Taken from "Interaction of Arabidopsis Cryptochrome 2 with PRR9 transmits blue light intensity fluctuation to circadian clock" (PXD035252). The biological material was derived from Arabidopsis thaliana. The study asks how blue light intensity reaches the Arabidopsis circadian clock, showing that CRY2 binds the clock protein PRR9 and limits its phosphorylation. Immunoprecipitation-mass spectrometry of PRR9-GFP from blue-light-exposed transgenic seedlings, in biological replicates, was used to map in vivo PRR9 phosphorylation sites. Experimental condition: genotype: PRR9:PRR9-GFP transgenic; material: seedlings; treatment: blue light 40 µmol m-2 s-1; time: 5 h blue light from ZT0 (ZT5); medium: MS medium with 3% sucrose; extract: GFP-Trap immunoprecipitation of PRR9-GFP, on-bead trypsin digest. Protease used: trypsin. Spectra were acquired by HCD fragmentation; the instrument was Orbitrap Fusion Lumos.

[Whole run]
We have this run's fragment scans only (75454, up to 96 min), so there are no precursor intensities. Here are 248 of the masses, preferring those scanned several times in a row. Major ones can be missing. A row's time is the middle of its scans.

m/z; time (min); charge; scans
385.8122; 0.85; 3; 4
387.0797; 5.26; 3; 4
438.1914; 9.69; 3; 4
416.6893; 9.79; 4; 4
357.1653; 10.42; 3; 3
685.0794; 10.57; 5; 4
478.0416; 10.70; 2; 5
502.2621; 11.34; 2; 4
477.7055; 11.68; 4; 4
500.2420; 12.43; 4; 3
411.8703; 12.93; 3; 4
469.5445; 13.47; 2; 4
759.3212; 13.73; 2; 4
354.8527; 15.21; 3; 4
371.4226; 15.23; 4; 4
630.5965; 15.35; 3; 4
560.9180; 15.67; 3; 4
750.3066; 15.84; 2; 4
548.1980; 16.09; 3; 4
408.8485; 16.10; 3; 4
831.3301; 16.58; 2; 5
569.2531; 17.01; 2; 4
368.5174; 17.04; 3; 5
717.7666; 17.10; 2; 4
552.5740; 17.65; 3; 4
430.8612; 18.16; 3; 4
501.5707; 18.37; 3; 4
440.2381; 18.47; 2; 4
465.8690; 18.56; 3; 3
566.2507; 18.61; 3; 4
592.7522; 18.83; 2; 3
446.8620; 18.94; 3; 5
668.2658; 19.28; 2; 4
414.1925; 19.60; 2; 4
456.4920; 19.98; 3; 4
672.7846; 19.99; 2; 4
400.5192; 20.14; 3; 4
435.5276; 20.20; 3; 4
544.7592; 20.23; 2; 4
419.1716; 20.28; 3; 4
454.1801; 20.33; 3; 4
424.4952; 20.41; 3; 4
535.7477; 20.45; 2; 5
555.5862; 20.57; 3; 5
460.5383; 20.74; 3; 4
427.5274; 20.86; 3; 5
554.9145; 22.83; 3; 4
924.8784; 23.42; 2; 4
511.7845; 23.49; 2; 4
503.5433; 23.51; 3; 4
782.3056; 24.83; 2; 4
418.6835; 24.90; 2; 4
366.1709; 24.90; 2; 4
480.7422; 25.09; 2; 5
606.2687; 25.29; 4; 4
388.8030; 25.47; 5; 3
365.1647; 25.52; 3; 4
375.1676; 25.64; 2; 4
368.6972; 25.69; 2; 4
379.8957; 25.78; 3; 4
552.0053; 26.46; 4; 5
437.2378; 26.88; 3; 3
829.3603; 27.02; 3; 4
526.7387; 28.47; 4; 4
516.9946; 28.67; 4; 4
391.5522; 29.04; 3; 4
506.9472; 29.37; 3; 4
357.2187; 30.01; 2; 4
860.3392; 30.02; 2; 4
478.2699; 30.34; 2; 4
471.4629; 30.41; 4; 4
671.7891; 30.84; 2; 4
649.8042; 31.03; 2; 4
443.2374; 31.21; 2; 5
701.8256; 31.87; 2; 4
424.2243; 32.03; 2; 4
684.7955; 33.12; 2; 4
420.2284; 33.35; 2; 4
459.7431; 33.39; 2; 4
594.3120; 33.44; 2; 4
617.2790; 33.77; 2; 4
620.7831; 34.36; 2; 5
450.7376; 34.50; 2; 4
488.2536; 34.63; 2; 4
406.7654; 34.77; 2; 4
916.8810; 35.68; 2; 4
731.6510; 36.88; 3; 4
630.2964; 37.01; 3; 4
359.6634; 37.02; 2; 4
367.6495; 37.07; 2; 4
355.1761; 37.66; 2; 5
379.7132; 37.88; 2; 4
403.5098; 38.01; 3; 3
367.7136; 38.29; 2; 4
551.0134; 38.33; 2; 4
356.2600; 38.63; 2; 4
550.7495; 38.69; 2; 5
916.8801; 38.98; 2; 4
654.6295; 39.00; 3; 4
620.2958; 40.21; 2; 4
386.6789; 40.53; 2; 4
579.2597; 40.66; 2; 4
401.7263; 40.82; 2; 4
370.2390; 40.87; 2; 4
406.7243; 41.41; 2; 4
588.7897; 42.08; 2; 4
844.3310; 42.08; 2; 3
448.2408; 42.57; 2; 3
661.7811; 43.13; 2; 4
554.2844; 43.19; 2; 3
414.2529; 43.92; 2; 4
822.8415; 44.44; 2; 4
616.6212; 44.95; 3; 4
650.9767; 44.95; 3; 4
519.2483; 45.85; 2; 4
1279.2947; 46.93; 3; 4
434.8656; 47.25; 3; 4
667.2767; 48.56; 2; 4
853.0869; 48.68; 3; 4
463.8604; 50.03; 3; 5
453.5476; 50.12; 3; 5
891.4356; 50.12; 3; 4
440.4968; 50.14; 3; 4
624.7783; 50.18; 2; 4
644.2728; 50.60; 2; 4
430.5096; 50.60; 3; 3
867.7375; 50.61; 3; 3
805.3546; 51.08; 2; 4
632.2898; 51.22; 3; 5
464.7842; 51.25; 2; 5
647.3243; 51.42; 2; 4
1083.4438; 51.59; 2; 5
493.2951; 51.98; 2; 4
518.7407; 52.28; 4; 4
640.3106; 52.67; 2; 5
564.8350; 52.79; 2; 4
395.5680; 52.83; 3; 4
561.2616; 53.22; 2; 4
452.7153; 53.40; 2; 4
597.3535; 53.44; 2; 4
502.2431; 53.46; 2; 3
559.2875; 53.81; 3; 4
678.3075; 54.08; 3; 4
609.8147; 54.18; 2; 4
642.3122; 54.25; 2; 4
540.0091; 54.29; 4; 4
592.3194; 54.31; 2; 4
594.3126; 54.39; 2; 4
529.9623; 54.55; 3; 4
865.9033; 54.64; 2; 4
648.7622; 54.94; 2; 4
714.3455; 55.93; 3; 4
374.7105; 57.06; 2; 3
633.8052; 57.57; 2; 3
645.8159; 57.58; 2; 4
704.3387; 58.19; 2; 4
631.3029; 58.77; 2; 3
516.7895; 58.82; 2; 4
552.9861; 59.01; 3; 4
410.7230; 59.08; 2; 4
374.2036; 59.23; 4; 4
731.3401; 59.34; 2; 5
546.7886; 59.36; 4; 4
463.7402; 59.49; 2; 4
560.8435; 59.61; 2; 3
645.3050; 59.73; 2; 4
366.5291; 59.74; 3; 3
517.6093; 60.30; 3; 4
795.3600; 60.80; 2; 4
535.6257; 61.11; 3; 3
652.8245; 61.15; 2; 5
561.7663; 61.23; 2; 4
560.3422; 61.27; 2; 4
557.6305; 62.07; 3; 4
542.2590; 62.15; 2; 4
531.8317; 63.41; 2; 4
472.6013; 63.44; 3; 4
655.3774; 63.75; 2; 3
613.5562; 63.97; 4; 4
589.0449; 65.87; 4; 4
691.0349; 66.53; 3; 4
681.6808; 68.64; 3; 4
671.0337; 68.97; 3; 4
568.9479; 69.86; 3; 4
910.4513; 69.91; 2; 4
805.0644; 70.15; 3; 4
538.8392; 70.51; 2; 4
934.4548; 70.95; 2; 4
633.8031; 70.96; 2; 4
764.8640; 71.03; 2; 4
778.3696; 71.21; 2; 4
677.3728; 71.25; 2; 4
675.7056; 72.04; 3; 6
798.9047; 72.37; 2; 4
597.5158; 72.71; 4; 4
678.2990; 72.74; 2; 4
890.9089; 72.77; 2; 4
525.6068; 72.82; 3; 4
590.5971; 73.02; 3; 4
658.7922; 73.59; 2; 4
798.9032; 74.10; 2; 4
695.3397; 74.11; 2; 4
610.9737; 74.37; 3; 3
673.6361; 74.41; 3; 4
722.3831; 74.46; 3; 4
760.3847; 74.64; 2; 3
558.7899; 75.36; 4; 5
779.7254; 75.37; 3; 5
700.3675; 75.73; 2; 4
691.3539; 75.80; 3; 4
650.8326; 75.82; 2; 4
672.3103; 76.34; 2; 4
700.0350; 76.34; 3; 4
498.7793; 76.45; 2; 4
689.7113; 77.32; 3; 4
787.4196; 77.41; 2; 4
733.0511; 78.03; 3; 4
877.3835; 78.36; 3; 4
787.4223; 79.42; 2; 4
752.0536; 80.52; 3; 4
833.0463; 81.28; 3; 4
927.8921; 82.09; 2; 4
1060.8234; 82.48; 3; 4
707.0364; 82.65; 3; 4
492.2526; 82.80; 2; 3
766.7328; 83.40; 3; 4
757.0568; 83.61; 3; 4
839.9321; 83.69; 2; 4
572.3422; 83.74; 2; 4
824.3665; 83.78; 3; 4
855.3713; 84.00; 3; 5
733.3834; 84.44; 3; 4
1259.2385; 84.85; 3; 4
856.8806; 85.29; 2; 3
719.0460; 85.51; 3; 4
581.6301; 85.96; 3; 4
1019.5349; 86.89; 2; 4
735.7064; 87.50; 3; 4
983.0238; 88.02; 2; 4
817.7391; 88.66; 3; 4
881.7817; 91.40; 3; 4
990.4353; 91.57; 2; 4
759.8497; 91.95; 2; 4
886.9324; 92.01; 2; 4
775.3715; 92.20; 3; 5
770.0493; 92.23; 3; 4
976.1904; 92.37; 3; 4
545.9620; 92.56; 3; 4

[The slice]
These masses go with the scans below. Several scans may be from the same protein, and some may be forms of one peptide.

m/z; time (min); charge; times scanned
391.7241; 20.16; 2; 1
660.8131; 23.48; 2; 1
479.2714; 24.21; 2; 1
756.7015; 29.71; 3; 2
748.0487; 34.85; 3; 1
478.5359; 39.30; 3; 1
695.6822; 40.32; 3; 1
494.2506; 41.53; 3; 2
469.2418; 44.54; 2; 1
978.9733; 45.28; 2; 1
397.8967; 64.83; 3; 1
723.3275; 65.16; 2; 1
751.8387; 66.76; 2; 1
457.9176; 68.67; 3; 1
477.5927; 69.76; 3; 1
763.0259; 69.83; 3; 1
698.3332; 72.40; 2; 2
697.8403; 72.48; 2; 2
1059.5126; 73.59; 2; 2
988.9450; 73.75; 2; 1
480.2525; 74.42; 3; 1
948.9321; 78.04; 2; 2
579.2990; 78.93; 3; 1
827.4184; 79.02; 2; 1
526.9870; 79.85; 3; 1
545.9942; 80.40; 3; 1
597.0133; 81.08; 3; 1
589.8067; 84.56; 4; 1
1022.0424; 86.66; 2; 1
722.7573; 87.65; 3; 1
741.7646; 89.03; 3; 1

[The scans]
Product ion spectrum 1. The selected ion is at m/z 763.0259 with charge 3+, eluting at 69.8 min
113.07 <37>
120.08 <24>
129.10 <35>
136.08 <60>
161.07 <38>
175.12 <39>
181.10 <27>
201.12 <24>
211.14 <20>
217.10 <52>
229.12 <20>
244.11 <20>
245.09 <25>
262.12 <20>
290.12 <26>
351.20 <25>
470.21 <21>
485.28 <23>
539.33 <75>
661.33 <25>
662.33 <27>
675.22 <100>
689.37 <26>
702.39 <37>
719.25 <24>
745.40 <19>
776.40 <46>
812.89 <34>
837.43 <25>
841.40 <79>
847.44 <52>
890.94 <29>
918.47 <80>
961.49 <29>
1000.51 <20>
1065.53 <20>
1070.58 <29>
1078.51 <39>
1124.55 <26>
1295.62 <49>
Sequence: LDYDVGPSQYGESYGDRIPR
Confidence in the match: fairly confident
Could also be: none
Protein: At2g44720/F16B22.21 (At2g44710, Q8RWQ1)
Identified fragments: 841.40 -> y15++, 136.08 -> Imm-Y, 175.12 -> y1+, 812.89 -> y14++, 890.94 -> y16++, 201.12 -> a2+, 229.12 -> b2+

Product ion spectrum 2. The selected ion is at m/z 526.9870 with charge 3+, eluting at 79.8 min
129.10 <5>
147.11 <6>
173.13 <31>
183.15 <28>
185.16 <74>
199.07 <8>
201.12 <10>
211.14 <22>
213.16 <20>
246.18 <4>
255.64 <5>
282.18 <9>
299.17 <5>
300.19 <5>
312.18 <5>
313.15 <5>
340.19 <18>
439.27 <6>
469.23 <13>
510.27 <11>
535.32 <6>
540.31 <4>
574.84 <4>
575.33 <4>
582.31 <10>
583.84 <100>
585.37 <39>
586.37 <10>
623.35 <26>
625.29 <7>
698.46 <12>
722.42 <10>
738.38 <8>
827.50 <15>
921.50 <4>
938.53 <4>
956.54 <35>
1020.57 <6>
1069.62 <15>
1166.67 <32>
Sequence: VISIPLEELPNKVK
Confidence in the match: confident
Could also be: none
Protein: Calcium sensing receptor, chloroplastic (CAS, Q9FN48)
Identified fragments: 583.84 -> y10++, 185.16 -> a2+, 585.37 -> y5+, 956.54 -> y8+, 1166.67 -> y10+, 173.13 -> int IS-CO, 183.15 -> int IP-CO, 211.14 -> int IP, 213.16 -> b2+, 827.50 -> y7+, 1069.62 -> y9+, 469.23 -> int PLEE, 698.46 -> y6+, 582.31 -> int PLEEL, 201.12 -> int IS, 282.18 -> b3-H2O+, 147.11 -> y1+, 439.27 -> int PNKV, 535.32 -> y9++, 300.19 -> b3+, 129.10 -> y1-H2O+, 246.18 -> y2+, 575.33 -> y10-NH3++, 938.53 -> y8-H2O+, 574.84 -> y10-H2O++

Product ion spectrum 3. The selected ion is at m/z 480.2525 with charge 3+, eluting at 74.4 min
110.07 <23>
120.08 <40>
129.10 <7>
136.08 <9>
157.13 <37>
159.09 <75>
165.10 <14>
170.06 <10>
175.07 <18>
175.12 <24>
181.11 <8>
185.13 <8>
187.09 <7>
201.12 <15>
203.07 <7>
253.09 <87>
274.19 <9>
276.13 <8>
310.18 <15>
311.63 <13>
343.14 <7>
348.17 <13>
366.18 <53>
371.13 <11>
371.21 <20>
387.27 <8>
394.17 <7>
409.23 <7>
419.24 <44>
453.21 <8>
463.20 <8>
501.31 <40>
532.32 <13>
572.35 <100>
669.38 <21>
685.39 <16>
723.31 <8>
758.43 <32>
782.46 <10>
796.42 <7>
Sequence: ALDNDQLHIPFR
Confidence in the match: confident
Could also be: none
Protein: Kinesin-like protein KIN-13A (KIN13A, Q940B8)
Identified fragments: 419.24 -> y3+, 120.08 -> Imm-F, 157.13 -> a2+, 175.12 -> y1+, 110.07 -> Imm-H, 669.38 -> y5+, 532.32 -> y4+, 782.46 -> y6+, 185.13 -> b2+
Likely interfering peptide: DSWANLVR/2 at m/z 480.75, with 203.07 -> b2+, 274.19 -> y2+, 387.27 -> y3+, 501.31 -> y4+, 572.35 -> y5+, 758.43 -> y6+

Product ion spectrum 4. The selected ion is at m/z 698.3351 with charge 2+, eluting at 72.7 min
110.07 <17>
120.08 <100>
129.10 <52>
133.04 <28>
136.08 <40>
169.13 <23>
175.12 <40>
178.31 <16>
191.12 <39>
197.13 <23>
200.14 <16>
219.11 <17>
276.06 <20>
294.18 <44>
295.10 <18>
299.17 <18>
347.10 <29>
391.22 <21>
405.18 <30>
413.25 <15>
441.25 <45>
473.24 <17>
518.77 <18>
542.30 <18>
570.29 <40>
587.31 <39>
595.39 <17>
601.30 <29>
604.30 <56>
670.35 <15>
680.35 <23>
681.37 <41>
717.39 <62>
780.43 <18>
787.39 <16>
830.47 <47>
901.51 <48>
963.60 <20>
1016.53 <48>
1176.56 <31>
Sequence: AFC[Carbamidomethyl]DALIQETAR isolated at M+1
Confidence in the match: fairly confident
Could also be: none
Protein: Protein indeterminate-domain 4, chloroplastic (IDD4, Q8GYC1)
Identified fragments: 120.08 -> Imm-F, 717.39 -> y6+, 604.30 -> y5+, 1016.53 -> y9+, 901.51 -> y8+, 830.47 -> y7+, 175.12 -> y1+, 191.12 -> a2+, 1176.56 -> y10+, 347.10 -> int C[Carbamidomethyl]DA, 133.04 -> Imm-C(cam), 219.11 -> b2+

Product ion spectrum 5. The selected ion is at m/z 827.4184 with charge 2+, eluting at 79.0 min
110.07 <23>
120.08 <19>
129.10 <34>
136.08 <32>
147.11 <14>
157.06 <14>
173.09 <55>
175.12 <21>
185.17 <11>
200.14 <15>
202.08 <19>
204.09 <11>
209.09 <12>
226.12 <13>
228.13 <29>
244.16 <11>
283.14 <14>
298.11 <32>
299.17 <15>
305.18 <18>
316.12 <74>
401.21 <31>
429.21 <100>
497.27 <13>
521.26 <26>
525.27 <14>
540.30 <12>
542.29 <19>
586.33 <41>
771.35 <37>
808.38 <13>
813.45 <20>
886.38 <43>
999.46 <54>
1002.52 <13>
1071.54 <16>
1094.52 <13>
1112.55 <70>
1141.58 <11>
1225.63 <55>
Sequence: [Carbamidomethyl]-GSNIIILDSYTDSAK
Confidence in the match: leaning
Could also be: none
Protein: Calcium sensing receptor, chloroplastic (CAS, Q9FN48), if the peptide is right
Identified fragments: 429.21 -> b4+, 316.12 -> b3+, 1112.55 -> y10+, 1225.63 -> y11+, 999.46 -> y9+, 886.38 -> y8+, 771.35 -> y7+, 129.10 -> y1-H2O+, 136.08 -> Imm-Y, 298.11 -> b3-H2O+, 401.21 -> a4+, 228.13 -> int NI, 521.26 -> y5+, 202.08 -> b2+, 542.29 -> b5+, 305.18 -> y3+, 200.14 -> y2-H2O+, 147.11 -> y1+, 525.27 -> b5-NH3+

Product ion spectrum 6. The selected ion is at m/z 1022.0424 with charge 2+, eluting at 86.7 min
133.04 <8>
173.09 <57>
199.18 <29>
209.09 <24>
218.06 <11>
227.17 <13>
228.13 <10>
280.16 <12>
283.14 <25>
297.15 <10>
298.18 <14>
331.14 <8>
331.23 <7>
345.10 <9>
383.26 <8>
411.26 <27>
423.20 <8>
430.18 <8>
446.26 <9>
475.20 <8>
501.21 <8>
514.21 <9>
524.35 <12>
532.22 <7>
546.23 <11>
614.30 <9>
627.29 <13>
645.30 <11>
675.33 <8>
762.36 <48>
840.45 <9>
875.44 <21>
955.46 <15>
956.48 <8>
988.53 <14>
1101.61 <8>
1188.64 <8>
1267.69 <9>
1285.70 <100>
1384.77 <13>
Sequence: LIGC[Carbamidomethyl]GSAVPSLLISNDDLAK
Confidence in the match: confident
Could also be: none
Protein: Beta-ketoacyl-[acyl-carrier-protein] synthase III, chloroplastic (At1g62640, P49243)
Identified fragments: 1285.70 -> y12+, 762.36 -> y7+, 199.18 -> a2+, 411.26 -> int PSLL, 875.44 -> y8+, 298.18 -> int PSL, 988.53 -> y9+, 1384.77 -> y13+, 227.17 -> b2+, 280.16 -> int PSL-H2O, 524.35 -> int PSLLI, 218.06 -> int GC[Carbamidomethyl], 1267.69 -> y12-H2O+, 446.26 -> y4+, 345.10 -> int NDD, 1188.64 -> y11+, 675.33 -> y6+, 1101.61 -> y10+, 956.48 -> y19-H2O++, 133.04 -> Imm-C(cam), 331.14 -> int IGC[Carbamidomethyl], 331.23 -> y3+

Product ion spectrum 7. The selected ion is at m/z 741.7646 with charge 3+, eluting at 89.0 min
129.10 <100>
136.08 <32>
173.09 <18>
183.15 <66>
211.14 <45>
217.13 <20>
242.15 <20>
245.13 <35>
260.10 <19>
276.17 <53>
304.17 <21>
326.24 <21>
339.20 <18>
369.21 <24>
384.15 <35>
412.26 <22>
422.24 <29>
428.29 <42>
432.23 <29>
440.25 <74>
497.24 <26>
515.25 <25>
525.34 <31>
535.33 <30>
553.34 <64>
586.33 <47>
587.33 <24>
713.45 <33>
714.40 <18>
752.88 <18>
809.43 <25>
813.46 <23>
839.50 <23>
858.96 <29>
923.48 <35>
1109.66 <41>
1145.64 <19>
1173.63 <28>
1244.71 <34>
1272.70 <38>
Sequence: [Carbamidomethyl]-VFQVVGDALKPALDTALPIAK
Confidence in the match: doubtful
Could also be: none
Protein: Calcium sensing receptor, chloroplastic (CAS, Q9FN48), if the peptide is right
Identified fragments: 129.10 -> a1+, 276.17 -> a2+, 428.29 -> y4+, 1109.66 -> y11+, 713.45 -> y7+, 432.23 -> b3+, 304.17 -> b2+

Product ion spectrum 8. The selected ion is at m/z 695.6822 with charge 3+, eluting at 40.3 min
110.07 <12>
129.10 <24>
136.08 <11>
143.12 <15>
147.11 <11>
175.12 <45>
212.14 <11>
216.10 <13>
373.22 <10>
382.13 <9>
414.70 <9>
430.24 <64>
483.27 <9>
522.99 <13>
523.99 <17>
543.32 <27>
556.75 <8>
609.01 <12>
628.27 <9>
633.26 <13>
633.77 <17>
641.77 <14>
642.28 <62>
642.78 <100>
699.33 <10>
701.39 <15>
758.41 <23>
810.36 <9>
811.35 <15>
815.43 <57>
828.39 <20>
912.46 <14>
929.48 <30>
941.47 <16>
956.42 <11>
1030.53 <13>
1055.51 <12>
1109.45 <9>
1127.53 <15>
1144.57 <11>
Sequence: KLDENGNGLNTNGGGTIGPTR
Confidence in the match: confident
Could also be: none
Protein: UBP1-associated protein 2C (UBA2C, Q9LKA4)
Identified fragments: 430.24 -> y4+, 815.43 -> y9+, 175.12 -> y1+, 929.48 -> y10+, 543.32 -> y5+, 758.41 -> y8+, 828.39 -> b8+, 941.47 -> b9+, 701.39 -> y7+, 1127.53 -> y12-NH3+, 811.35 -> b8-NH3+, 912.46 -> y10-NH3+, 1030.53 -> y11+, 216.10 -> int NT, 1055.51 -> b10+, 1144.57 -> y12+, 373.22 -> y3+, 414.70 -> b8++

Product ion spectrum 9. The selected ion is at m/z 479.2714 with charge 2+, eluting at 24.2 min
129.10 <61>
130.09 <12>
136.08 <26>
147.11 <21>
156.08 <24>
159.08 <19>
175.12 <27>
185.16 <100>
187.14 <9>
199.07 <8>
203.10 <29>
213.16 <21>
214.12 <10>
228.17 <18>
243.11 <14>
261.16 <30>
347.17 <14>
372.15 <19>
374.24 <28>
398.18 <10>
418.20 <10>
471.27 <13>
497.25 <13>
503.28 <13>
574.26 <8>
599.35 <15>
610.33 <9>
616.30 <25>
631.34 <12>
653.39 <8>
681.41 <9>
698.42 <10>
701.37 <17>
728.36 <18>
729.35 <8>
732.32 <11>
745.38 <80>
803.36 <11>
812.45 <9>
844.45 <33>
Sequence: IVNQELGGK
Confidence in the match: confident
Could also be: none
Protein: Lactoylglutathione lyase GLX1 (GLX1, O65398)
Identified fragments: 185.16 -> a2+, 745.38 -> y7+, 129.10 -> y1-H2O+, 844.45 -> y8+, 261.16 -> y3+, 374.24 -> y4+, 147.11 -> y1+, 213.16 -> b2+, 372.15 -> int NQE, 728.36 -> y7-NH3+, 243.11 -> int NQ, 503.28 -> y5+, 130.09 -> y1-NH3+, 631.34 -> y6+, 214.12 -> int VN

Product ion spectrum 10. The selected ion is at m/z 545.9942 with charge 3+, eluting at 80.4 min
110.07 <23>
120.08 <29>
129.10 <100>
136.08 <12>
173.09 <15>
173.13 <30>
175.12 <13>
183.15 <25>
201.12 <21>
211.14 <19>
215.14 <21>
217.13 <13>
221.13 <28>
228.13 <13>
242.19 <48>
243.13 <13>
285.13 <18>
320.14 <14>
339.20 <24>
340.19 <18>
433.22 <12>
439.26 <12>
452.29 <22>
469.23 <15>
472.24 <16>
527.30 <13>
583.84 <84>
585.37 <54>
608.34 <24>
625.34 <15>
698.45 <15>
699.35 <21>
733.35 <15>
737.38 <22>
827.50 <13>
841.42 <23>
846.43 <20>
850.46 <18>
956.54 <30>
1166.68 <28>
Sequence: [Carbamidomethyl]-VISIPLEELPNKVK
Confidence in the match: tentative
Could also be: none
Protein: Calcium sensing receptor, chloroplastic (CAS, Q9FN48), if the peptide is right
Identified fragments: 129.10 -> a1+, 583.84 -> y10++, 585.37 -> y5+, 242.19 -> a2+, 173.13 -> int IS-CO, 956.54 -> y8+, 1166.68 -> y10+, 183.15 -> int IP-CO, 339.20 -> b3-H2O+, 452.29 -> b4-H2O+, 201.12 -> int IS, 215.14 -> int LE-CO, 211.14 -> int IP, 469.23 -> int PLEE, 698.45 -> y6+, 243.13 -> int LE, 827.50 -> y7+, 439.26 -> int PNKV

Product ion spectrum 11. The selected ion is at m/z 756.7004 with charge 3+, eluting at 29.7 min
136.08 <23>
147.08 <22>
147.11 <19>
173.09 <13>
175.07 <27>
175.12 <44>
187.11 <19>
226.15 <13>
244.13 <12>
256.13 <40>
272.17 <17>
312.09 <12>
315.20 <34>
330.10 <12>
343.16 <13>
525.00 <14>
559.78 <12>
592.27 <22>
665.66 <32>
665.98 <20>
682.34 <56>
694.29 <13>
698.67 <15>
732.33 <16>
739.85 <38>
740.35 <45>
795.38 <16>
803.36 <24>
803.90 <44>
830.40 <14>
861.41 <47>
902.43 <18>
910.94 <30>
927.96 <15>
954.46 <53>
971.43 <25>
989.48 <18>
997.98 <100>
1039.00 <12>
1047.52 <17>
Sequence: SSVSSVDKDASSSPSQYQRPR
Confidence in the match: confident
Could also be: none
Protein: Beta-ketoacyl-[acyl-carrier-protein] synthase III, chloroplastic (At1g62640, P49243)
Identified fragments: 997.98 -> y18++, 682.34 -> y12++, 954.46 -> y17++, 861.41 -> y15++, 740.35 -> y13++ isotope, 175.12 -> y1+, 803.90 -> y14++, 256.13 -> b3-H2O+, 739.85 -> y13++, 665.66 -> y18+++, 910.94 -> y16++, 175.07 -> b2+, 136.08 -> Imm-Y, 147.08 -> a2+, 187.11 -> int SV, 902.43 -> y16-NH3++, 989.48 -> y18-NH3++, 272.17 -> y2+, 1047.52 -> y19++, 795.38 -> y14-NH3++, 343.16 -> b4-H2O+, 559.78 -> y9++, 1039.00 -> y19-NH3++, 244.13 -> int DK

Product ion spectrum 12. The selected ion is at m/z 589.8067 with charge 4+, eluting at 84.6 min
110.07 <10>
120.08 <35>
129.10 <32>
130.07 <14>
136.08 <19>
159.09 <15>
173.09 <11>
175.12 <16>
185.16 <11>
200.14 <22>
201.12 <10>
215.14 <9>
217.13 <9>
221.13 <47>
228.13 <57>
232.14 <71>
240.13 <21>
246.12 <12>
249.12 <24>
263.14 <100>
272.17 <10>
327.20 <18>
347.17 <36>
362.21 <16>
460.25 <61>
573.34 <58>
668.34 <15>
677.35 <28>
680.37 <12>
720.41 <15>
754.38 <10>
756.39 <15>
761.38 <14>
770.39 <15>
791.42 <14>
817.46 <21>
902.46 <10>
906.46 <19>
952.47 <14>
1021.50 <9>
Sequence: TFEKPSPIQSHTWPFLLDGR
Confidence in the match: fairly confident
Could also be: none
Protein: DEAD-box ATP-dependent RNA helicase 5 (RH5, Q9C551)
Identified fragments: 232.14 -> y2+, 460.25 -> y4+, 573.34 -> y5+, 221.13 -> a2+, 347.17 -> y3+, 120.08 -> Imm-F, 677.35 -> b12++, 249.12 -> b2+, 817.46 -> y7+, 175.12 -> y1+, 770.39 -> b13++, 159.09 -> Imm-W, 668.34 -> b12-H2O++, 720.41 -> y6+, 761.38 -> b13-H2O++, 110.07 -> Imm-H

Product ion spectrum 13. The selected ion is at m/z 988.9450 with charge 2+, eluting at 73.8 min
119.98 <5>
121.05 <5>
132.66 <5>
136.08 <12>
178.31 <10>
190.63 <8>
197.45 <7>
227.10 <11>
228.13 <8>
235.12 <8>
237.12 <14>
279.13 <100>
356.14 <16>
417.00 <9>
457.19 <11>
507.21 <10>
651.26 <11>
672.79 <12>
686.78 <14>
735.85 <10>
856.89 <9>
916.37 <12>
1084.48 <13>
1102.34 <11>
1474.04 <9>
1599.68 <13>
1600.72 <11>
Sequence: TPEEFSQGHAC[Carbamidomethyl]GAINVPY
Confidence in the match: fairly confident
Could also be: none
Protein: Thiosulfate sulfurtransferase 16, chloroplastic (STR16, Q39129)
Identified fragments: 279.13 -> y2+, 356.14 -> int PEE, 686.78 -> b13++, 1084.48 -> b10+, 1599.68 -> b15+, 136.08 -> Imm-Y, 651.26 -> b12++, 457.19 -> b4+, 227.10 -> int PE, 507.21 -> b9++, 228.13 -> int IN

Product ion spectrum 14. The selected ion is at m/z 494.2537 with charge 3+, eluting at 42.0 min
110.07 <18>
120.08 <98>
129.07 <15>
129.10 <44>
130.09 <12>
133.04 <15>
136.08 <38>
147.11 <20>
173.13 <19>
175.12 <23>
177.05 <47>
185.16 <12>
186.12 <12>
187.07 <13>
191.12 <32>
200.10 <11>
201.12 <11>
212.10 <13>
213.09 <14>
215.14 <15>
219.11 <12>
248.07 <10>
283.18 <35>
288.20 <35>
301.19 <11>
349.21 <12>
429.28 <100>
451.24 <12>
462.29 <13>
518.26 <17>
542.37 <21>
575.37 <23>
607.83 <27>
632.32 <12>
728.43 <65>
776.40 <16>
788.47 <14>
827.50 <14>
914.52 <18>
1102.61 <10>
Sequence: FAC[Carbamidomethyl]STSVGELPGKK
Confidence in the match: confident
Could also be: none
Protein: hypothetical protein (AT9943_LOCUS5214, A0A7G2E6L3)
Identified fragments: 429.28 -> y4+, 120.08 -> Imm-F, 728.43 -> y7+, 129.10 -> y1-H2O+, 283.18 -> int PGK, 191.12 -> a2+, 542.37 -> y5+, 147.11 -> y1+, 914.52 -> y9+, 133.04 -> Imm-C(cam), 215.14 -> y4++, 827.50 -> y8+, 187.07 -> int GE, 130.09 -> y1-NH3+, 219.11 -> b2+, 186.12 -> int GK, 248.07 -> int C[Carbamidomethyl]S, 1102.61 -> y11+

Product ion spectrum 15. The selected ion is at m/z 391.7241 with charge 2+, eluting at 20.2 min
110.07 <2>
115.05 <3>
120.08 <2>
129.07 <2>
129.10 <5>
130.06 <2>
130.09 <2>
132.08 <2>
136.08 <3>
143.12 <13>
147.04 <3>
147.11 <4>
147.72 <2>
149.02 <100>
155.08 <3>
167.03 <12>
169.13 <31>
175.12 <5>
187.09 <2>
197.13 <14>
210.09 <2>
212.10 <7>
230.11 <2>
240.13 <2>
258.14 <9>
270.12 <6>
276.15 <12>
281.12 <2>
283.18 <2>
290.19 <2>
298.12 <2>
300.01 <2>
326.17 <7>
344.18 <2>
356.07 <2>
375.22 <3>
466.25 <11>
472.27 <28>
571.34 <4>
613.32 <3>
Sequence: NPDVLPK
Confidence in the match: leaning
Could also be: none
Protein: Arabidopsis retrotransposon Orf1 C-terminal domain-containing protein (AXX17_ATUG01720, A0A178U6T9), if the peptide is right
Identified fragments: 212.10 -> b2+, 129.10 -> y1-H2O+, 147.11 -> y1+, 571.34 -> y5+, 130.09 -> y1-NH3+

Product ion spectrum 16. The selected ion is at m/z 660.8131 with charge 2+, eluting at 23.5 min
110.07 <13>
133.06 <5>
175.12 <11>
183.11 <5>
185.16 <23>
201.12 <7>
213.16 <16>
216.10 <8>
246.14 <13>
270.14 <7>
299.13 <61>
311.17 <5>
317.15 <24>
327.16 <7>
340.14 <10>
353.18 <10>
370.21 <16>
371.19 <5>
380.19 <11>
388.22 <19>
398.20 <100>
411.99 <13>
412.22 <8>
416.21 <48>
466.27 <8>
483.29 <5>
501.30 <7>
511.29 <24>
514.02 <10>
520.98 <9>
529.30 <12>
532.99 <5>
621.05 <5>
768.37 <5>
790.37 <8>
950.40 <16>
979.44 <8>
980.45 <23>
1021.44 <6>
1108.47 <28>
Sequence: VLSAC[Carbamidomethyl]EQTEQR
Confidence in the match: confident
Could also be: none
Protein: Protein NO VEIN (NOV, F4JTS8)
Identified fragments: 1108.47 -> y9+, 185.16 -> a2+, 213.16 -> b2+, 950.40 -> y7+, 175.12 -> y1+, 790.37 -> y6+, 1021.44 -> y8+

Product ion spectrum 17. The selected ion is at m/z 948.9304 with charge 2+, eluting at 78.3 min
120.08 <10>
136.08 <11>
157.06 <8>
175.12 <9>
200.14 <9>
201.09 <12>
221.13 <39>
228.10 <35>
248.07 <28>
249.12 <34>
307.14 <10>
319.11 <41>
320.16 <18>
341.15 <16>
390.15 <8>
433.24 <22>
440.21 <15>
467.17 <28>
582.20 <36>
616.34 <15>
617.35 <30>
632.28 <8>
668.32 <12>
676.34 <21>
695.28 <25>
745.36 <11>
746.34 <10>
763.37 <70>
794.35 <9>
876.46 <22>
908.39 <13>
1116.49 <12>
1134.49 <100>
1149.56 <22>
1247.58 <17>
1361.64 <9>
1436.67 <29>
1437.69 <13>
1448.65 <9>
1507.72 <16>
Sequence: TFAESNLPENVLDC[Carbamidomethyl]C[Carbamidomethyl]K
Confidence in the match: confident
Could also be: none
Protein: DEAD-box ATP-dependent RNA helicase 5 (RH5, Q9C551)
Identified fragments: 1134.49 -> y9+, 221.13 -> a2+, 582.20 -> y4+, 249.12 -> b2+, 467.17 -> y3+, 695.28 -> y5+, 320.16 -> b3+, 1247.58 -> y10+, 341.15 -> int PEN, 440.21 -> int PENV, 908.39 -> y7+, 1116.49 -> y9-H2O+, 668.32 -> int PENVLD, 201.09 -> int AE, 745.36 -> b7-H2O+, 746.34 -> b7-NH3+, 120.08 -> Imm-F, 307.14 -> y2+, 794.35 -> y6+, 1448.65 -> y12+

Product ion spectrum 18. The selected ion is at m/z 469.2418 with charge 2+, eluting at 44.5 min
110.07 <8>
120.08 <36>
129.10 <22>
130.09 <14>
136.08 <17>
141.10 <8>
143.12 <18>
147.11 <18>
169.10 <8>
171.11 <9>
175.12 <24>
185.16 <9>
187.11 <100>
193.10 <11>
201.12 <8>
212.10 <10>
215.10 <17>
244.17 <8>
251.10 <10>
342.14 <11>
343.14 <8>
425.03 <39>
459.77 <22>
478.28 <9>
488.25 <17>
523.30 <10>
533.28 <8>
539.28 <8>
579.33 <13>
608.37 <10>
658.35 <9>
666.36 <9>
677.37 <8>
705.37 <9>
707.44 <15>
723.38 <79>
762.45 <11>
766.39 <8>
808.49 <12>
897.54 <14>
Sequence: DVGSTFVGR
Confidence in the match: confident
Could also be: none
Protein: hypothetical protein (AT9943_LOCUS5214, A0A7G2E6L3)
Identified fragments: 187.11 -> a2+, 723.38 -> y7+, 120.08 -> Imm-F, 175.12 -> y1+, 215.10 -> b2+, 579.33 -> y5+, 666.36 -> y6+, 478.28 -> y4+, 705.37 -> y7-H2O+

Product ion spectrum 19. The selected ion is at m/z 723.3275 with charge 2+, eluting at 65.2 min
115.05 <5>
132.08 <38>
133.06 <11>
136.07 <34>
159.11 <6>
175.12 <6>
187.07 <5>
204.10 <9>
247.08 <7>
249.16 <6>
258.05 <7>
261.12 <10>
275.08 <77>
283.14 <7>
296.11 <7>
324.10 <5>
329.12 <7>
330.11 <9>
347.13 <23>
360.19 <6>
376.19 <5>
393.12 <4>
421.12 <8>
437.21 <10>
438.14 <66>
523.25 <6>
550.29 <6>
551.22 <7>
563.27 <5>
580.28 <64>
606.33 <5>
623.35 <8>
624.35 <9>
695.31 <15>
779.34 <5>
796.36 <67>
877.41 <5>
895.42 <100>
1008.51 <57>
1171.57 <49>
Sequence: NC[Carbamidomethyl]YIVTDGFSGGR
Confidence in the match: confident
Could also be: none
Protein: Calcium sensing receptor, chloroplastic (CAS, Q9FN48)
Identified fragments: 895.42 -> y9+, 275.08 -> b2+, 796.36 -> y8+, 438.14 -> b3+, 580.28 -> y6+, 1008.51 -> y10+, 1171.57 -> y11+, 136.07 -> Imm-Y, 695.31 -> y7+, 421.12 -> b3-NH3+, 247.08 -> a2+, 551.22 -> b4+, 258.05 -> b2-NH3+, 296.11 -> int C[Carbamidomethyl]Y-CO, 175.12 -> y1+, 376.19 -> y4+, 877.41 -> y9-H2O+, 115.05 -> int GG, 324.10 -> int C[Carbamidomethyl]Y

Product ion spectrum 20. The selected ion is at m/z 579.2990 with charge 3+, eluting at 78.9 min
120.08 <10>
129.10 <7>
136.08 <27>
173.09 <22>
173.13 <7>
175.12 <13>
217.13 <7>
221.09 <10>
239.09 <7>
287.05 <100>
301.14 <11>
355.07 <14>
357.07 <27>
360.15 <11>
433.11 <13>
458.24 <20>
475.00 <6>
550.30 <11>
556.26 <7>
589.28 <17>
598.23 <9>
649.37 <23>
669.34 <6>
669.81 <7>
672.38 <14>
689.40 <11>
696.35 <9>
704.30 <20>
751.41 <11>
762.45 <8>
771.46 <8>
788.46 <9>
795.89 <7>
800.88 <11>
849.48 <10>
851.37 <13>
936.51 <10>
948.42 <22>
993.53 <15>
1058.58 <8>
Sequence: KIYVANVPFDMPADR
Confidence in the match: confident
Could also be: none
Protein: UBP1-associated protein 2C (UBA2C, Q9LKA4)
Identified fragments: 136.08 -> Imm-Y, 948.42 -> y8+, 458.24 -> y4+, 704.30 -> y6+, 589.28 -> y5+, 851.37 -> y7+, 175.12 -> y1+, 360.15 -> int PFD, 689.40 -> b6+, 120.08 -> Imm-F, 788.46 -> b7+
Likely interfering peptide: YGSSIVEVFR/2 at m/z 578.80, with 221.09 -> b2+, 550.30 -> y4+, 649.37 -> y5+, 762.45 -> y6+, 849.48 -> y7+, 936.51 -> y8+, 993.53 -> y9+

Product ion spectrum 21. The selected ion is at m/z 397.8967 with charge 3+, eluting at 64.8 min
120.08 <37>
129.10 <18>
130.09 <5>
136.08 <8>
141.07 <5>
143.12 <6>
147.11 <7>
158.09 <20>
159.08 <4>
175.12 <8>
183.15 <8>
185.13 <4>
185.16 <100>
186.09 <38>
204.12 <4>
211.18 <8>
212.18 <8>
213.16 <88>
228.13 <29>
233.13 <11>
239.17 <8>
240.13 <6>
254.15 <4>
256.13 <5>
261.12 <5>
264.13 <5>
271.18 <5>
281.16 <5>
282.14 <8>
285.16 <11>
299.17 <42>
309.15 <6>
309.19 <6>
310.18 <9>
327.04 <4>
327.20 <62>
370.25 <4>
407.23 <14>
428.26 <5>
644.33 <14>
Sequence: no confident match

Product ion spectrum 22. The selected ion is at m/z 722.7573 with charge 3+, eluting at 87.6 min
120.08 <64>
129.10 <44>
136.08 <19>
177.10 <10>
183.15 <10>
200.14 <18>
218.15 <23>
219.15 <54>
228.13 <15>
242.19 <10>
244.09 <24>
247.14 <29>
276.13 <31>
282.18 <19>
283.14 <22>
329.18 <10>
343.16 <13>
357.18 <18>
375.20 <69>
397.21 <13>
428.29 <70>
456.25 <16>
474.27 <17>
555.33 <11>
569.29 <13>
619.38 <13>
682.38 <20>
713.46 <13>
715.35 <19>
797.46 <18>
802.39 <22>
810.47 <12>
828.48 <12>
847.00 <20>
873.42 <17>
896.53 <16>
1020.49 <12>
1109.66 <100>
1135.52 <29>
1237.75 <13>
Sequence: VFQVVGDALKPALDTALPIAK
Confidence in the match: confident
Could also be: none
Protein: Calcium sensing receptor, chloroplastic (CAS, Q9FN48)
Identified fragments: 1109.66 -> y11+, 428.29 -> y4+, 375.20 -> b3+, 120.08 -> Imm-F, 219.15 -> a2+, 129.10 -> y1-H2O+, 276.13 -> int FQ, 247.14 -> b2+, 244.09 -> int GDA, 218.15 -> y2+, 847.00 -> y17++, 282.18 -> int PAL, 200.14 -> y2-H2O+, 797.46 -> y16++, 357.18 -> int GDAL, 474.27 -> b4+, 896.53 -> y18++, 228.13 -> int QV, 1237.75 -> y12+, 619.38 -> y12++, 397.21 -> int PALD, 569.29 -> int PALDTA, 343.16 -> int VGDA, 713.46 -> y7+, 828.48 -> y8+, 810.47 -> y8-H2O+, 555.33 -> y11++, 242.19 -> int LK
Likely interfering peptide: YFDFASPWEQR/2 at m/z 723.33, with 715.35 -> y5+, 802.39 -> y6+, 873.42 -> y7+, 1020.49 -> y8+, 1135.52 -> y9+

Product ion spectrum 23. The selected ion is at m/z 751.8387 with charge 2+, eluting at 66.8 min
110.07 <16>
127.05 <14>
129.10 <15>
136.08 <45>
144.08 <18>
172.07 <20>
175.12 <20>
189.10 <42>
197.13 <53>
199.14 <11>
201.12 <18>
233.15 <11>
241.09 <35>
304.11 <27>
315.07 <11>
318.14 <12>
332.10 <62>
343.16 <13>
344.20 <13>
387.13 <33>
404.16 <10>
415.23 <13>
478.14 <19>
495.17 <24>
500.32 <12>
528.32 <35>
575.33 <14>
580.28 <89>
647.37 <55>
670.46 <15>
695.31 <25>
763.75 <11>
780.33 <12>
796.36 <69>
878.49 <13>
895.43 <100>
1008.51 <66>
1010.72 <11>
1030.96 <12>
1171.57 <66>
Relative to scan 19, this peptide measures about 57.02 Da heavier. Shared peaks include scan 19's y1+, y6+, y7+, y8+, y9+, y10+ and y11+. Shifted by that mass: scan 19's b2+ to 332.10, b3+ to 495.17.
Sequence: [Carbamidomethyl]-NC[Carbamidomethyl]YIVTDGFSGGR
Confidence in the match: leaning
Could also be: none
Protein: Calcium sensing receptor, chloroplastic (CAS, Q9FN48), if the peptide is right
Identified fragments: 895.43 -> y9+, 580.28 -> y6+, 796.36 -> y8+, 1171.57 -> y11+, 1008.51 -> y10+, 332.10 -> b2+, 136.08 -> Imm-Y, 304.11 -> a2+, 695.31 -> y7+, 495.17 -> b3+, 175.12 -> y1+, 172.07 -> b1+, 478.14 -> b3-NH3+, 201.12 -> int VT, 144.08 -> a1+, 315.07 -> b2-NH3+

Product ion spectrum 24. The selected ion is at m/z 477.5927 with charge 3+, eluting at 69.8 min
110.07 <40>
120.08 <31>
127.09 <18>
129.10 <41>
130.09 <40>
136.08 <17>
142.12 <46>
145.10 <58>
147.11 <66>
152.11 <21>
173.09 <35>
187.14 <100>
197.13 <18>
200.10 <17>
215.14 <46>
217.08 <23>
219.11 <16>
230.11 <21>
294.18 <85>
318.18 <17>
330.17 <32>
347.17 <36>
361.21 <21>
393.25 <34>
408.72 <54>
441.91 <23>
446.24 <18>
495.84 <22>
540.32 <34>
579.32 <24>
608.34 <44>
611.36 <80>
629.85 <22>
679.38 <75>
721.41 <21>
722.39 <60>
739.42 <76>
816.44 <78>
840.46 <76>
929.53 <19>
Sequence: ATTDLLHAGFTGVK
Confidence in the match: confident
Could also be: none
Protein: Thiosulfate sulfurtransferase 16, chloroplastic (STR16, Q39129)
Identified fragments: 816.44 -> y8+, 679.38 -> y7+, 147.11 -> y1+, 145.10 -> a2+, 408.72 -> y8++, 608.34 -> y6+, 129.10 -> y1-H2O+, 110.07 -> Imm-H, 130.09 -> y1-NH3+, 173.09 -> b2+, 330.17 -> int TDL, 120.08 -> Imm-F, 579.32 -> y11++, 629.85 -> y12++, 152.11 -> y3++, 929.53 -> y9+
Likely interfering peptide: LTQAFVFK/2 at m/z 477.28, with 215.14 -> b2+, 294.18 -> y2+, 393.25 -> y3+, 540.32 -> y4+, 611.36 -> y5+, 739.42 -> y6+, 840.46 -> y7+

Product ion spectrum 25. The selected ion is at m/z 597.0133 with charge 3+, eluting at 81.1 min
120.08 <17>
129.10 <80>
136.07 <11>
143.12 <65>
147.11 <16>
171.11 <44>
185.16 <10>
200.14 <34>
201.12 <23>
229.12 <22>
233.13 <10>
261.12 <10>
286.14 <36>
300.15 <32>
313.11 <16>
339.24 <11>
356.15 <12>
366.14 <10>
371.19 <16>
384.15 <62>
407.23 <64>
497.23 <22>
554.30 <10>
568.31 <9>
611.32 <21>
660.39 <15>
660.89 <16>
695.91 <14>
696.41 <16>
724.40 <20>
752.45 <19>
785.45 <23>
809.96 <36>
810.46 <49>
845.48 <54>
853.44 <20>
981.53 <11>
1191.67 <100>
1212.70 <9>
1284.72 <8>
Sequence: VADLAKPLKELGFPYK
Confidence in the match: confident
Could also be: none
Protein: Universal stress protein PHOS32 (PHOS32, Q8VYN9)
Identified fragments: 1191.67 -> y10+, 129.10 -> y1-H2O+, 143.12 -> a2+, 407.23 -> y3+, 845.48 -> y15++, 810.46 -> y14++ isotope, 171.11 -> b2+, 286.14 -> b3+, 809.96 -> y14++, 200.14 -> int AK, 300.15 -> int ADL, 201.12 -> int DL-CO, 229.12 -> int DL, 611.32 -> y5+, 853.44 -> y7+, 724.40 -> y6+, 752.45 -> y13++, 120.08 -> Imm-F, 147.11 -> y1+, 696.41 -> y12++ isotope, 371.19 -> int ADLA, 660.89 -> y11++ isotope, 660.39 -> y11++, 695.91 -> y12++, 981.53 -> y8+, 136.07 -> Imm-Y, 339.24 -> int KPL, 233.13 -> int PY-CO, 554.30 -> y4+, 261.12 -> int PY

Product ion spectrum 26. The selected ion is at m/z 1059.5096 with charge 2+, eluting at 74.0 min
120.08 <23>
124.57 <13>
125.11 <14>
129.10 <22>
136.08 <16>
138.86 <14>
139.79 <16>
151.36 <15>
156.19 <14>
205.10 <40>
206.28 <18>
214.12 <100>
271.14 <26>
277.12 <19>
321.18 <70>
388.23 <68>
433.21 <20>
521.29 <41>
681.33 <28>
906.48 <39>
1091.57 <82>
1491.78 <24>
Sequence: no peptide assigned

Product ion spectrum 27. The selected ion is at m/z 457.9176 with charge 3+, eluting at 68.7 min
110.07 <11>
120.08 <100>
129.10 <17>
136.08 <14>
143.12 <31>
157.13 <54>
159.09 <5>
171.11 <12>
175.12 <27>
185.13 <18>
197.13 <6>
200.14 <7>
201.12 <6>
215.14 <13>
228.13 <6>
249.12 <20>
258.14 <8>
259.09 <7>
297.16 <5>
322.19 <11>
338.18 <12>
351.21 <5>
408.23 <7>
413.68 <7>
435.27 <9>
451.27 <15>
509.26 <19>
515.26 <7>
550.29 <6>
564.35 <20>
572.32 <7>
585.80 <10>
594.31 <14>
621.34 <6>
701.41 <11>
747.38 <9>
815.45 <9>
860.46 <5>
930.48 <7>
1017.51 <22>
Sequence: ALGLSDNHLLYR
Confidence in the match: confident
Could also be: none
Protein: Mitochondrial fission protein ELM1 (ELM1, Q93YN4)
Identified fragments: 157.13 -> a2+, 143.12 -> int LG-CO, 175.12 -> y1+, 1017.51 -> y8+, 564.35 -> y4+, 509.26 -> y8++, 185.13 -> b2+, 451.27 -> y3+, 136.08 -> Imm-Y, 594.31 -> y10++, 338.18 -> y2+, 171.11 -> int LG, 110.07 -> Imm-H, 701.41 -> y5+, 585.80 -> y10-NH3++, 815.45 -> y6+, 258.14 -> int GLS, 930.48 -> y7+, 408.23 -> y6++, 201.12 -> int LS, 351.21 -> y5++

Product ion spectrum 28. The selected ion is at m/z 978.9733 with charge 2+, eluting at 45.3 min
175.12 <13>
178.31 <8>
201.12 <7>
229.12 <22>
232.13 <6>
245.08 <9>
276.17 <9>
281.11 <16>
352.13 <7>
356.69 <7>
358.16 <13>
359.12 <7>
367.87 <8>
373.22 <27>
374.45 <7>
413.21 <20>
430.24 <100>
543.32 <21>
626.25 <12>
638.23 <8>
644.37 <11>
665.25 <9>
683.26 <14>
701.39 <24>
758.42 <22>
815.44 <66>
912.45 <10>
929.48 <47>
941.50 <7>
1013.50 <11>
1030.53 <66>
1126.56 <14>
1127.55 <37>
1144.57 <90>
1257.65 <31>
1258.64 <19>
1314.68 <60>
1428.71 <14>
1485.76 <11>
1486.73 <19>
Compared with scan 8, this peptide measures about 128.09 Da lighter. The peaks in common include that scan's y4+, y5+, y7+, y8+, y9+, y10+, y11+ and y12+.
Sequence: LDENGNGLNTNGGGTIGPTR
Confidence in the match: confident
Could also be: none
Protein: UBP1-associated protein 2C (UBA2C, Q9LKA4)
Identified fragments: 430.24 -> y4+, 1144.57 -> y12+, 815.44 -> y9+, 1030.53 -> y11+, 1314.68 -> y14+, 929.48 -> y10+, 1127.55 -> y12-NH3+, 1257.65 -> y13+, 373.22 -> y3+, 701.39 -> y7+, 758.42 -> y8+, 229.12 -> b2+, 543.32 -> y5+, 413.21 -> y4-NH3+, 1428.71 -> y15+, 1126.56 -> y12-H2O+, 683.26 -> b7-NH3+, 175.12 -> y1+, 358.16 -> b3+, 1013.50 -> y11-NH3+, 644.37 -> y6+, 912.45 -> y10-NH3+, 245.08 -> int DE, 276.17 -> y2+, 201.12 -> a2+, 359.12 -> int DEN

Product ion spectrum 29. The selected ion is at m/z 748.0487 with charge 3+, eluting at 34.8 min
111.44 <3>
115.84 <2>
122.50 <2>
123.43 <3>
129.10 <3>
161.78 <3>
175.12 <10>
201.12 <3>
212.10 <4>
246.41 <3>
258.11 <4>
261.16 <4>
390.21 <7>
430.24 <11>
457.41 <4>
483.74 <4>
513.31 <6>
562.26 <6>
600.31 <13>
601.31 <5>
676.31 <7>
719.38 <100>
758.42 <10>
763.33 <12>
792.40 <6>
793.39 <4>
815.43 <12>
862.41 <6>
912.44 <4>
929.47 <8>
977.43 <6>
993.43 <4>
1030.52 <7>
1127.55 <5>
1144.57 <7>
Sequence: RKLDENGNGLNTNGGGTIGPTR isolated at M+1
Confidence in the match: leaning
Could also be: RKLDEN[Deamidated]GNGLNTNGGGTIGPTR, doubtful; RKLDENGN[Deamidated]GLNTNGGGTIGPTR, doubtful
A deamidated peptide is hard to tell from a heavier isotope of the unmodified one.
Protein: UBP1-associated protein 2C (UBA2C, Q9LKA4)
Identified fragments (top candidate): 815.43 -> y9+, 430.24 -> y4+, 175.12 -> y1+, 758.42 -> y8+, 929.47 -> y10+, 1030.52 -> y11+, 1144.57 -> y12+, 513.31 -> b4+, 1127.55 -> y12-NH3+, 912.44 -> y10-NH3+, 483.74 -> b9-H2O++

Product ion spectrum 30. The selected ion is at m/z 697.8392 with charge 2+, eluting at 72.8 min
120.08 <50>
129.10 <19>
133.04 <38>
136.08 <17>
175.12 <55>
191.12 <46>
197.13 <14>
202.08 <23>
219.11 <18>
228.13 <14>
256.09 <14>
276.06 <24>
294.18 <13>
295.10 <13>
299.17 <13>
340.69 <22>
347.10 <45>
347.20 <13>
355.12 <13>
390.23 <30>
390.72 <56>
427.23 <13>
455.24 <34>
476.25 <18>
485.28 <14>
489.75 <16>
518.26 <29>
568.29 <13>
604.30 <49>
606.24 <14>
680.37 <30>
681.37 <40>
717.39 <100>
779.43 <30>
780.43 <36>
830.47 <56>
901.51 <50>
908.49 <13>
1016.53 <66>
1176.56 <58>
Sequence: AFC[Carbamidomethyl]DALIQETAR
Confidence in the match: confident
Could also be: none
Protein: Protein indeterminate-domain 4, chloroplastic (IDD4, Q8GYC1)
Identified fragments: 717.39 -> y6+, 1016.53 -> y9+, 1176.56 -> y10+, 830.47 -> y7+, 175.12 -> y1+, 120.08 -> Imm-F, 901.51 -> y8+, 604.30 -> y5+, 191.12 -> a2+, 347.10 -> int C[Carbamidomethyl]DA, 133.04 -> Imm-C(cam), 276.06 -> int C[Carbamidomethyl]D, 219.11 -> b2+, 476.25 -> y4+, 347.20 -> y3+

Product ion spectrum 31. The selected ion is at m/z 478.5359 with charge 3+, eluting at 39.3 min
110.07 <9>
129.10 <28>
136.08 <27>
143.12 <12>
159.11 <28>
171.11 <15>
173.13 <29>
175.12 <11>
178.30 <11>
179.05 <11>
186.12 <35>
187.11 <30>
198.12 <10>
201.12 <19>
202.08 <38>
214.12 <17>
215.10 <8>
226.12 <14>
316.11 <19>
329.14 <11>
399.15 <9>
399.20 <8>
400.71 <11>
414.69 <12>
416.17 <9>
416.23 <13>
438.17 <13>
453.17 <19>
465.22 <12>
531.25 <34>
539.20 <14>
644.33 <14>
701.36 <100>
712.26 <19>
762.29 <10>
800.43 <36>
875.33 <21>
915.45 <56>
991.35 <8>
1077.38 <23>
Sequence: LGSVSDYC[Carbamidomethyl]VHHC[Carbamidomethyl]
Confidence in the match: confident
Could also be: none
Protein: Universal stress protein PHOS32 (PHOS32, Q8VYN9) (or a close relative)
Identified fragments: 136.08 -> Imm-Y, 1077.38 -> y8+, 875.33 -> y6+, 316.11 -> y2+, 453.17 -> y3+, 712.26 -> y5+, 171.11 -> b2+, 539.20 -> y8++, 438.17 -> y6++, 143.12 -> a2+, 179.05 -> y1+, 110.07 -> Imm-H

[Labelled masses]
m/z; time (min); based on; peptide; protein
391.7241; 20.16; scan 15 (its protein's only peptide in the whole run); NPDVLPK (uncertain); Arabidopsis retrotransposon Orf1 C-terminal domain-containing protein (A0A178U6T9), if the peptide is right (rests on one peptide)
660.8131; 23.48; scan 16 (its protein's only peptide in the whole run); VLSAC[Carbamidomethyl]EQTEQR; NOV (rests on one peptide)
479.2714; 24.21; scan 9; IVNQELGGK; GLX1
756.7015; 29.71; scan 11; SSVSSVDKDASSSPSQYQRPR; At1g62640
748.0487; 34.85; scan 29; RKLDENGNGLNTNGGGTIGPTR isolated at M+1 (uncertain); UBA2C
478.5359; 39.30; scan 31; LGSVSDYC[Carbamidomethyl]VHHC[Carbamidomethyl]; PHOS32 (or a close relative)
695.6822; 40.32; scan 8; KLDENGNGLNTNGGGTIGPTR; UBA2C
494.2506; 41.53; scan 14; FAC[Carbamidomethyl]STSVGELPGKK; hypothetical protein (A0A7G2E6L3)
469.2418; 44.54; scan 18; DVGSTFVGR; hypothetical protein (A0A7G2E6L3)
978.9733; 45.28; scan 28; LDENGNGLNTNGGGTIGPTR; UBA2C
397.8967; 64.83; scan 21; no label; -
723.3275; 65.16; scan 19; NC[Carbamidomethyl]YIVTDGFSGGR; CAS
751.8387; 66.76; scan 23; [Carbamidomethyl]-NC[Carbamidomethyl]YIVTDGFSGGR (uncertain); CAS, if the peptide is right
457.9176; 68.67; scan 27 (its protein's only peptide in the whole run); ALGLSDNHLLYR; ELM1 (rests on one peptide)
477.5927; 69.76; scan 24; ATTDLLHAGFTGVK; STR16
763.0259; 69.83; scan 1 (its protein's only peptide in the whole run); LDYDVGPSQYGESYGDRIPR; At2g44720/F16B22.21 (Q8RWQ1) (rests on one peptide)
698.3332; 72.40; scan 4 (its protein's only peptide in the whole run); AFC[Carbamidomethyl]DALIQETAR isolated at M+1; IDD4 (rests on one peptide)
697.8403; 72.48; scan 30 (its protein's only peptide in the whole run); AFC[Carbamidomethyl]DALIQETAR; IDD4 (rests on one peptide)
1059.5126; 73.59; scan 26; no label; -
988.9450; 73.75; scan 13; TPEEFSQGHAC[Carbamidomethyl]GAINVPY; STR16
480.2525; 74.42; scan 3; ALDNDQLHIPFR; KIN13A
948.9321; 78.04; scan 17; TFAESNLPENVLDC[Carbamidomethyl]C[Carbamidomethyl]K; RH5
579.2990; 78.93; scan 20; KIYVANVPFDMPADR; UBA2C
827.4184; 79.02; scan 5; [Carbamidomethyl]-GSNIIILDSYTDSAK (uncertain); CAS, if the peptide is right
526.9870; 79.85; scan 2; VISIPLEELPNKVK; CAS
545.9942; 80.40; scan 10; [Carbamidomethyl]-VISIPLEELPNKVK (only a guess); CAS, if the peptide is right
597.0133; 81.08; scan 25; VADLAKPLKELGFPYK; PHOS32
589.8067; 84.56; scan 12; TFEKPSPIQSHTWPFLLDGR; RH5
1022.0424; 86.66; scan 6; LIGC[Carbamidomethyl]GSAVPSLLISNDDLAK; At1g62640
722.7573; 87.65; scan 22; VFQVVGDALKPALDTALPIAK; CAS
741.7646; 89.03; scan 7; [Carbamidomethyl]-VFQVVGDALKPALDTALPIAK (only a guess); CAS, if the peptide is right

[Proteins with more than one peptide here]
- Scans 2, 19 and 22: 3 peptides of Calcium sensing receptor, chloroplastic (CAS, Q9FN48). These scans cover residues 94-114, 262-275 and 329-341 of its 387 residues. Scans 5, 7, 10 and 23 may belong here too.
- Scans 6 and 11: 2 peptides of Beta-ketoacyl-[acyl-carrier-protein] synthase III, chloroplastic (At1g62640, P49243). These scans cover residues 44-64 and 72-91 of its 404 residues.
- Scans 8, 20, 28 and 29: 4 peptides of UBP1-associated protein 2C (UBA2C, Q9LKA4). These scans cover residues 7-28 and 168-182 of its 404 residues.
- Scans 12 and 17: 2 peptides of DEAD-box ATP-dependent RNA helicase 5 (RH5, Q9C551). These scans cover residues 117-152 of its 537 residues.
- Scans 13 and 24: 2 peptides of Thiosulfate sulfurtransferase 16, chloroplastic (STR16, Q39129). These scans cover residues 31-48 and 89-102 of its 120 residues.
- Scans 14 and 18: 2 peptides of hypothetical protein (AT9943_LOCUS5214, A0A7G2E6L3). These scans cover residues 1053-1061 and 1122-1135 of its 1172 residues.
- Scans 25 and 31: 2 peptides of Universal stress protein PHOS32 (PHOS32, Q8VYN9). These scans cover residues 125-140 and 184-195 of its 242 residues. 1 of the peptides could also come from a close relative.